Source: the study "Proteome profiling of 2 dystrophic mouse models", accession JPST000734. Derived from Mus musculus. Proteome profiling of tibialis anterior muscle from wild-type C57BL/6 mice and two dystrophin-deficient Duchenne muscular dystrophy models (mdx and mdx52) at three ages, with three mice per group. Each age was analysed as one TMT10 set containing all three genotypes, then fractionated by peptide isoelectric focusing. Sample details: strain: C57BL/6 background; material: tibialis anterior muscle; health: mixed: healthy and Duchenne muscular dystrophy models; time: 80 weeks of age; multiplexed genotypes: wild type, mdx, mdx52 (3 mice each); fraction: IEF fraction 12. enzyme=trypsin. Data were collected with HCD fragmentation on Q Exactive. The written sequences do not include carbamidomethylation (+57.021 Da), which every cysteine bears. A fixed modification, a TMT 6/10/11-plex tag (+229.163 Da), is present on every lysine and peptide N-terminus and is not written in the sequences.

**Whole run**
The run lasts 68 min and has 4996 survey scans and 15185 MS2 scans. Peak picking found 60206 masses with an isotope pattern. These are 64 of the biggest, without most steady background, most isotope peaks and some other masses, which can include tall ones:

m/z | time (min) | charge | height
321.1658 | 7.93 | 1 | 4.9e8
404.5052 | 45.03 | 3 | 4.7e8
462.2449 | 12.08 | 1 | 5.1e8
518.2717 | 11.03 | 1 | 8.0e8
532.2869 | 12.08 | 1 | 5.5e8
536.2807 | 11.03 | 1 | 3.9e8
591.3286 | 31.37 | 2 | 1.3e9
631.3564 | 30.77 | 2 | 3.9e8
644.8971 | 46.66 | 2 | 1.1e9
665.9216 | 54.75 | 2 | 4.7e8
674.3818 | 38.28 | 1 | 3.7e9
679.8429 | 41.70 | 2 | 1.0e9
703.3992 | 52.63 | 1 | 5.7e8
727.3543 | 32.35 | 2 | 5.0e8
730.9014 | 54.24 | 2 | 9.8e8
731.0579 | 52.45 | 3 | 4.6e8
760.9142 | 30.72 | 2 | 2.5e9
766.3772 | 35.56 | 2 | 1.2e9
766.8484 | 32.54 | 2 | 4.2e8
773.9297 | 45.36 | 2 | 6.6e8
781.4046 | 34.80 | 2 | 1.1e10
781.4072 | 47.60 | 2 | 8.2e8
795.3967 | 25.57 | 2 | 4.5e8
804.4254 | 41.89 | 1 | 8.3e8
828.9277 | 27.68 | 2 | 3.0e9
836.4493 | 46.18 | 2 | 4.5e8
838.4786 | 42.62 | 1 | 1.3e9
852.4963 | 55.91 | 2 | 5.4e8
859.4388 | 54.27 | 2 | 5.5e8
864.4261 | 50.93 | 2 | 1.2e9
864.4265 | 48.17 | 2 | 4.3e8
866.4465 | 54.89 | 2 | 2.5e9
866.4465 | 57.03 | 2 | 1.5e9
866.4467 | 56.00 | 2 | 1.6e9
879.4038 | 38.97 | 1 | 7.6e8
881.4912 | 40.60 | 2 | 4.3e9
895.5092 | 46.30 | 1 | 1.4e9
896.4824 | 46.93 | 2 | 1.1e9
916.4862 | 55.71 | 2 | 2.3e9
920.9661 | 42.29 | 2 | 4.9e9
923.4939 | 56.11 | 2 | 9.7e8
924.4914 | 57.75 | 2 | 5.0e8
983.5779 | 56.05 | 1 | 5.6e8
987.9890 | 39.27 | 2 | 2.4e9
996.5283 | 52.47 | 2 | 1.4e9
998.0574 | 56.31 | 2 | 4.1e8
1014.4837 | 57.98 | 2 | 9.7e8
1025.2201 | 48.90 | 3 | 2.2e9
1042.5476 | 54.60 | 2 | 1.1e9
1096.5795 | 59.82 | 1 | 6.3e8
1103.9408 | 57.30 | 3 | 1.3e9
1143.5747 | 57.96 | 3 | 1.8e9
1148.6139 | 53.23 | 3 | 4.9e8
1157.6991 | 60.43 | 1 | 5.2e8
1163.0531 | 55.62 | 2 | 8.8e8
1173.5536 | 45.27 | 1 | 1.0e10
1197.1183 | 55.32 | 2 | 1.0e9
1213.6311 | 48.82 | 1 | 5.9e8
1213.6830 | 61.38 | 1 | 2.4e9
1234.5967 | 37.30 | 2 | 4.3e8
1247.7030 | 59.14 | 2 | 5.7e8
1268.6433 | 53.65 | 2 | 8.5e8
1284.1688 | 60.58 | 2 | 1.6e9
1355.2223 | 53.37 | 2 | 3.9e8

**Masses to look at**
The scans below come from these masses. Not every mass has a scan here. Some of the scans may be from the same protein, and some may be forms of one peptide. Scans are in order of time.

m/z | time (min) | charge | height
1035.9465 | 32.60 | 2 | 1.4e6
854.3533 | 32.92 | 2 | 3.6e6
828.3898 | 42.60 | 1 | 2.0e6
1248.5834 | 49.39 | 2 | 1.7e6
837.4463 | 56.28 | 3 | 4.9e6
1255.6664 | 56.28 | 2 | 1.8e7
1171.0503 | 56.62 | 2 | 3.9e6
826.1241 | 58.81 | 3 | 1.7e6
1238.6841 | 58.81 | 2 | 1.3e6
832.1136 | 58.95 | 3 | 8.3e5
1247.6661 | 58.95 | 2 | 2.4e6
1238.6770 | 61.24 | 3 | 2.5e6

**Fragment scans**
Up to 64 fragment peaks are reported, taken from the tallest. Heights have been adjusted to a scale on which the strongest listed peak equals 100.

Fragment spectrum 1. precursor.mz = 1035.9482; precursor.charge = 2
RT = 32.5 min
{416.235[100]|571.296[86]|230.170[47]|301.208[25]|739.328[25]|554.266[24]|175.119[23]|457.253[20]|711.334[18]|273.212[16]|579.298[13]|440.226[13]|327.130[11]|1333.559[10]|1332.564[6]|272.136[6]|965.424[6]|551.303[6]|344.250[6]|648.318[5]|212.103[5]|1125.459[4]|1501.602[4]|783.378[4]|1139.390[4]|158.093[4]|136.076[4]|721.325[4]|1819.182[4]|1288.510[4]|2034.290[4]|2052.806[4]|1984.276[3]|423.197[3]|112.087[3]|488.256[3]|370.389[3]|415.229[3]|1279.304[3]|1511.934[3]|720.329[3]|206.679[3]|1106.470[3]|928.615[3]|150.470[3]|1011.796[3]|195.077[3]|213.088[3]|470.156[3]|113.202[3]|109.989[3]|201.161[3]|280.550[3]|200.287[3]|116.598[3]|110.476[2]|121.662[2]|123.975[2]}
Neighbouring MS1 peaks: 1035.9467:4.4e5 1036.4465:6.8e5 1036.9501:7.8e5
Peak labels: y1 175.12; y4 457.25; y5 571.30; y7 783.38; y9 1106.47; y11 1332.56; b1 301.21; b2 416.24; b3 579.30; b4 739.33; b6 965.42; b7 1125.46; b8 1288.51; y1-NH3 158.09; y2-NH3 272.14; y4-NH3 440.23; y5-NH3 554.27; b4-H2O 721.33; a1 273.21; a3 551.30; a4 711.33; int(NP) 212.10; int(PD) 213.09; int(PDN) 327.13; imm. R-NH3 112.09; imm. Y 136.08; cleaved tag 230.17; y11 M+1 1333.56
Match: ADYCPECYPDNPANR, probability 99%

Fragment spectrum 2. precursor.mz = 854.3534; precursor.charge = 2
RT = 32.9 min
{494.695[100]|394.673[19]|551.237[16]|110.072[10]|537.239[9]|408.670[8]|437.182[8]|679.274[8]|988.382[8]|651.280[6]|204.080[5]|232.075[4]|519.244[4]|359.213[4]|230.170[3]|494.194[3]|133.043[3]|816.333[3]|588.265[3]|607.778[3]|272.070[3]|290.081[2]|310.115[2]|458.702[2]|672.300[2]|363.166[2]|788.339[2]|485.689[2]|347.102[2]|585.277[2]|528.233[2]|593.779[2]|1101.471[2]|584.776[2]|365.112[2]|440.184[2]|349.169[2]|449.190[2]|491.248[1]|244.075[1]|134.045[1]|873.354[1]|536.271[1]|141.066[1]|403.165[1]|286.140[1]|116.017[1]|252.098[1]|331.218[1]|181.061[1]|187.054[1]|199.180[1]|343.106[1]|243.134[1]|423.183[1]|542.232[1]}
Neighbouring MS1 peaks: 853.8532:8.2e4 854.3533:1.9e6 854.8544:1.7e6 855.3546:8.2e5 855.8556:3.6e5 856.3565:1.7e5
Peak labels: y1 134.05; y3 365.11; b1 359.21; b2 519.24; b3 679.27; b4 816.33; b5 873.35; b6 988.38; b6^2 494.70; b7 1101.47; b7^2 551.24; b8^2 607.78; b9^2 672.30; y3-H2O 347.10; b6-H2O^2 485.69; b7-H2O^2 542.23; a1 331.22; a2 491.25; a3 651.28; a4 788.34; int(CA-CO) 204.08; int(CA) 232.08; int(LE) 243.13; int(EC-H2O) 272.07; int(GDL) 286.14; int(EC) 290.08; int(HGD) 310.12; int(LEC) 403.17; imm. H 110.07; imm. C(cam) 133.04; cleaved tag 230.17
Match: ECCHGDLLECAD, probability 99%

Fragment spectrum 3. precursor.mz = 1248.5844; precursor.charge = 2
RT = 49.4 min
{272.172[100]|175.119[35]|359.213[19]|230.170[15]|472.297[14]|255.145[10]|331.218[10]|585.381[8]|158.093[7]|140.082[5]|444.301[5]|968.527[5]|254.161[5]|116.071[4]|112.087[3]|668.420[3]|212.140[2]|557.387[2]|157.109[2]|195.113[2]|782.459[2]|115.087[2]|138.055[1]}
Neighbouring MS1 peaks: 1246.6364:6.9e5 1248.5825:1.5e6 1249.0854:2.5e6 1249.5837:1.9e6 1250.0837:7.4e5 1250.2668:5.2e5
Peak labels: y1 175.12; y2 272.17; b1 359.21; b2 472.30; b3 585.38; y1-H2O 157.11; y1-NH3 158.09; y2-H2O 254.16; y2-NH3 255.15; b4-CH4SO 668.42; b5-CH4SO 782.46; b7-CH4SO 968.53; a1 331.22; a2 444.30; a3 557.39; imm. R-NH3 112.09; cleaved tag 230.17
Match: ELLM(ox)NADVICCTCVGAGDPR, probability 90%

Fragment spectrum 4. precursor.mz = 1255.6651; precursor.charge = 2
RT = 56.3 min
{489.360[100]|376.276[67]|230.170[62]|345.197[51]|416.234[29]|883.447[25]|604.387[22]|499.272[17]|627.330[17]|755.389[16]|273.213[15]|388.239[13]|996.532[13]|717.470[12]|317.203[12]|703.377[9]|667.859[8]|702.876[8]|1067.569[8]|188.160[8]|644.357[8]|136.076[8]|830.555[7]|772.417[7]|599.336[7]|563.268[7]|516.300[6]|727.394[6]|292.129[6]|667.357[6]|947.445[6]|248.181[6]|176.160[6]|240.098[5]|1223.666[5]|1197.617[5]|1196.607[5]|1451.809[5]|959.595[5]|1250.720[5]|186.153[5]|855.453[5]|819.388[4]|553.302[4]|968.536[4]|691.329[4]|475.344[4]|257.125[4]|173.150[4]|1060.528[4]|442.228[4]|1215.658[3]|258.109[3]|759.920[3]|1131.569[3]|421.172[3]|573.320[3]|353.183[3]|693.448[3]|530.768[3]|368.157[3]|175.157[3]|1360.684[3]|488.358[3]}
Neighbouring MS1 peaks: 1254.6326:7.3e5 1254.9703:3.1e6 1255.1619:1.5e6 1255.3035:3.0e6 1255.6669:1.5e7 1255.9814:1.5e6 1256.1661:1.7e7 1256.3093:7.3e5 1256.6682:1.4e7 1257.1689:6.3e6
Peak labels: y1 376.28; y2 489.36; y3 604.39; y4 717.47; y5 830.56; y6 959.60; y8 1250.72; b1 345.20; b2 416.23; b3 563.27; b4 691.33; b5 819.39; b6 947.45; b7 1060.53; b8 1131.57; b3-CH4SO 499.27; b4-CH4SO 627.33; b5-CH4SO 755.39; b6-CH4SO 883.45; b7-CH4SO 996.53; b8-CH4SO 1067.57; b9-CH4SO 1196.61; a1 317.20; a2 388.24; p-CH4SO^2 1223.67; int(QE-H2O) 240.10; int(QQ) 257.13; int(QE) 258.11; int(YQ) 292.13; int(EYQ) 421.17; int(QLAE) 442.23; imm. Y 136.08; cleaved tag 230.17; b9-CH4SO M+1 1197.62
Match: DAM(ox)QQQLAEYQELLDIK, probability 99%

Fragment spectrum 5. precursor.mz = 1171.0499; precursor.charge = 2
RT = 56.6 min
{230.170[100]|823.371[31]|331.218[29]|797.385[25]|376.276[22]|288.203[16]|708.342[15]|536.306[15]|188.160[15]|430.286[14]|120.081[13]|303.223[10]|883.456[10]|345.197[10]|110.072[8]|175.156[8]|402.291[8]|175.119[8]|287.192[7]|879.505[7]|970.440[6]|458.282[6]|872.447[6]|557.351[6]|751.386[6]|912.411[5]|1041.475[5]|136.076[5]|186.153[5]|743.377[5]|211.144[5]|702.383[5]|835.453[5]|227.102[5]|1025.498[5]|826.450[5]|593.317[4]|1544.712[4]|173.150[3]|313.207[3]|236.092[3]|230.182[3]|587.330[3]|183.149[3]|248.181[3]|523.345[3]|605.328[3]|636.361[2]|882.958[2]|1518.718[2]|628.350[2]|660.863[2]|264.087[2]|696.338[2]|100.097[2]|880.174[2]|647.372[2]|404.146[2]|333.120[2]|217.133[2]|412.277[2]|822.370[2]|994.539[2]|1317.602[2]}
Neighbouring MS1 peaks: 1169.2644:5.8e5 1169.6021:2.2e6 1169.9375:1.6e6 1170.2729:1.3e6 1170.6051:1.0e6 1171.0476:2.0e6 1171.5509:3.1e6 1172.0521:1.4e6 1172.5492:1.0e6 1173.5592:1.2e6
Peak labels: y1 376.28; y2 536.31; y3 696.34; y4 797.39; y5 912.41; y6 1025.50; y10 1518.72; b1 331.22; b2 430.29; b3 593.32; b4 708.34; b5 823.37; b6 970.44; b7 1041.48; b11 1544.71; b2-H2O 412.28; a1 303.22; a2 402.29; imm. F 120.08; cleaved tag 230.17
Match: TVM(diox)DDFAQFLDTCCK, probability 90%

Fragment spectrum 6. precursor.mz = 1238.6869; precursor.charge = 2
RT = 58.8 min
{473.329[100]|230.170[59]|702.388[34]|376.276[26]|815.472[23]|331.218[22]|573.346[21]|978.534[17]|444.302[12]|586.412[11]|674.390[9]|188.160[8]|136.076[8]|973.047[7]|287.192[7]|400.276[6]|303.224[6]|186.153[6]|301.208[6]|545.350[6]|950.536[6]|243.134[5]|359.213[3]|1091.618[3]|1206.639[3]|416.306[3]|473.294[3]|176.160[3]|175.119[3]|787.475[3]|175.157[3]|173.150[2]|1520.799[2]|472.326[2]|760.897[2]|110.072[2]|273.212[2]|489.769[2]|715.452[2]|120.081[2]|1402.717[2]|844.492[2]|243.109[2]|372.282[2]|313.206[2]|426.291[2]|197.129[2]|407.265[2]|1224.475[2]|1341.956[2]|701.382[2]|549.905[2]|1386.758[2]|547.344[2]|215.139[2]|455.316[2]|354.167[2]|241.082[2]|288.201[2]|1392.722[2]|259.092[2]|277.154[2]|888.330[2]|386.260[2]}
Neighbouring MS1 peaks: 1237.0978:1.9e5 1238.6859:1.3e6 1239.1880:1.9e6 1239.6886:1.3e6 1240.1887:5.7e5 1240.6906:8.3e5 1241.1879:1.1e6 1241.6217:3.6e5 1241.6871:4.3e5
Peak labels: y1 376.28; y2 473.33; y3 586.41; y4 715.45; y5 844.49; b1 331.22; b2 444.30; b3 573.35; b4 702.39; b5 815.47; b6 978.53; b7 1091.62; b8 1206.64; y2-H2O 455.32; b2-H2O 426.29; a1 303.22; a2 416.31; a3 545.35; a4 674.39; a5 787.48; a6 950.54; int(LE-CO) 215.14; int(EE-H2O) 241.08; int(NQ) 243.11; int(LE) 243.13; int(EE) 259.09; int(LY) 277.15; imm. Y 136.08; cleaved tag 230.17
Match: TLEELYLDANQIEELPK, probability 99%

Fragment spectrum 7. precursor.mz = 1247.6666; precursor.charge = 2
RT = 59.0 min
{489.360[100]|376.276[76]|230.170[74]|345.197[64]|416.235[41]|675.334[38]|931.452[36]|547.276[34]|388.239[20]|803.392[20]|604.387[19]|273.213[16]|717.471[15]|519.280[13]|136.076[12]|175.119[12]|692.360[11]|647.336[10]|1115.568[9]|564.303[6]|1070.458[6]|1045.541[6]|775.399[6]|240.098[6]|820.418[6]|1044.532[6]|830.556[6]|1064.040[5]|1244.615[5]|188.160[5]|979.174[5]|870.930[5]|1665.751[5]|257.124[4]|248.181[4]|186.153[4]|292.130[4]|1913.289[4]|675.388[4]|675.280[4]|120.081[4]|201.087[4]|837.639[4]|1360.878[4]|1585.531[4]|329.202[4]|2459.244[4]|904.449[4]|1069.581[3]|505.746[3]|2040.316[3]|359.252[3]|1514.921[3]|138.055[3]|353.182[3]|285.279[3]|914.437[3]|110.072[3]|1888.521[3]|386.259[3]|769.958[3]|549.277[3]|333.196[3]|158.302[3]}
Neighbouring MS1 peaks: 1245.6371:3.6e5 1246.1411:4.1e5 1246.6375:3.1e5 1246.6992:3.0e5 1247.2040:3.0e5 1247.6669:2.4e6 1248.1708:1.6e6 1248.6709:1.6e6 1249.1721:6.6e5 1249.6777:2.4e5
Against scan 4, the neutral mass is about 16.00 Da lighter. The peaks in common include that scan's b1, b2, y1, y2, y3, y4 and y5. Moved by the same mass: scan 4's b3 to 547.28, b4 to 675.33, b5 to 803.39, b6 to 931.45, b7 to 1044.53.
Peak labels: y1 376.28; y2 489.36; y3 604.39; y4 717.47; y5 830.56; b1 345.20; b2 416.24; b3 547.28; b4 675.33; b5 803.39; b6 931.45; b7 1044.53; b8 1115.57; b9 1244.62; y1-NH3 359.25; a2 388.24; a3 519.28; a4 647.34; a5 775.40; int(AE) 201.09; int(QQ) 257.12; int(YQ) 292.13; imm. Y 136.08; cleaved tag 230.17; b7 M+1 1045.54
Match: DAMQQQLAEYQELLDIK, probability 99%

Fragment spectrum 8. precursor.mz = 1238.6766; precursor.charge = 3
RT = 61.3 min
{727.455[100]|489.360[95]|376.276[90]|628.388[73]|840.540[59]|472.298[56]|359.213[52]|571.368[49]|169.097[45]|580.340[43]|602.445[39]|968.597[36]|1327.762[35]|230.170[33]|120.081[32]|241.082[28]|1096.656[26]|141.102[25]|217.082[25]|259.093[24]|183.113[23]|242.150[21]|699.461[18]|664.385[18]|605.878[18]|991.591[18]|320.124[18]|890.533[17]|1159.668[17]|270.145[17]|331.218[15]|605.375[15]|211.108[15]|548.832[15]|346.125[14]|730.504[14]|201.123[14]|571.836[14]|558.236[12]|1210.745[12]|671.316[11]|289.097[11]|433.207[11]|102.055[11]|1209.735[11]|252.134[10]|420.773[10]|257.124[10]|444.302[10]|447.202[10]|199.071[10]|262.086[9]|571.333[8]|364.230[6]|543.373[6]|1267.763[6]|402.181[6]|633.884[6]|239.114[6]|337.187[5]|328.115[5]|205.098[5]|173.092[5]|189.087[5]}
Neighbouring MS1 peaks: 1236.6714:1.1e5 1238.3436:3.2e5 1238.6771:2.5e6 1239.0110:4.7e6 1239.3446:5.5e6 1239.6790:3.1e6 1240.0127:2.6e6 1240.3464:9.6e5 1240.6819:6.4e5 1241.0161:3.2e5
Peak labels: y1 376.28; y2 489.36; y3 602.45; y4 730.50; y5 890.53; y6 991.59; y8 1159.67; y8^2 580.34; y10 1327.76; y10^2 664.39; b1 359.21; b2 472.30; b3 571.37; b4 628.39; b5 727.46; b6 840.54; b7 968.60; b8 1096.66; b9 1209.74; y8-H2O^2 571.33; a1 331.22; a2 444.30; a3 543.37; a5 699.46; int(AP-CO) 141.10; int(AP) 169.10; int(TA) 173.09; int(IS-H2O) 183.11; int(SE-CO) 189.09; int(SE-H2O) 199.07; int(IS) 201.12; int(GF) 205.10; int(SE) 217.08; int(EE-H2O) 241.08; int(LQ) 242.15; int(TAP-H2O) 252.13; int(QQ) 257.12; int(EE) 259.09; int(TC) 262.09; int(TAP) 270.15; int(CQ) 289.10; int(GFD) 320.12; int(SEE-H2O) 328.12; int(APAP) 337.19; int(SEE) 346.13; int(CQI) 402.18; int(LGFD) 433.21; int(PATCQ) 558.24; int(PATCQI) 671.32; imm. E 102.06; imm. F 120.08; cleaved tag 230.17; b9 M+1 1210.75
Match: ELVGVLQQLGFDISEEEVTAPAPATCQILK, probability 99%

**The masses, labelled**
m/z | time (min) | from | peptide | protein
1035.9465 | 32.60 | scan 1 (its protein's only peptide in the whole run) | ADYCPECYPDNPANR | Tor1aip2 (rests on one peptide)
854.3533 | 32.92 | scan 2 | ECCHGDLLECAD | Alb
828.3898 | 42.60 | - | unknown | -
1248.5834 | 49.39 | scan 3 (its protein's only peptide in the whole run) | ELLM(ox)NADVICCTCVGAGDPR | Upf1 (rests on one peptide)
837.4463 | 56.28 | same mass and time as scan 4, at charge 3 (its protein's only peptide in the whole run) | DAM(ox)QQQLAEYQELLDIK | Lmnb2 (rests on one peptide)
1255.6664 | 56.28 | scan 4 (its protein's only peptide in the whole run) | DAM(ox)QQQLAEYQELLDIK | Lmnb2 (rests on one peptide)
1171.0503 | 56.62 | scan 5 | TVM(diox)DDFAQFLDTCCK | Alb
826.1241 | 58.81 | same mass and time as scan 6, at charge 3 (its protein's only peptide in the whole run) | TLEELYLDANQIEELPK | Erbin (or a close relative) (rests on one peptide)
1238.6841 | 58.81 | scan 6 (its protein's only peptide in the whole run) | TLEELYLDANQIEELPK | Erbin (or a close relative) (rests on one peptide)
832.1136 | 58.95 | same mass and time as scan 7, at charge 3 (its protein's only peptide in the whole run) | DAMQQQLAEYQELLDIK | Lmnb2 (rests on one peptide)
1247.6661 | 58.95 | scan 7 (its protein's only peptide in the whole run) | DAMQQQLAEYQELLDIK | Lmnb2 (rests on one peptide)
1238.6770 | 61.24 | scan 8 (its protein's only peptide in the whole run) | ELVGVLQQLGFDISEEEVTAPAPATCQILK | Lhpp (rests on one peptide)

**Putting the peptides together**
- Scans 2 and 5: 2 peptides of Albumin (Alb, P07724). These scans cover residues 268-279 and 570-584 of its 608 residues.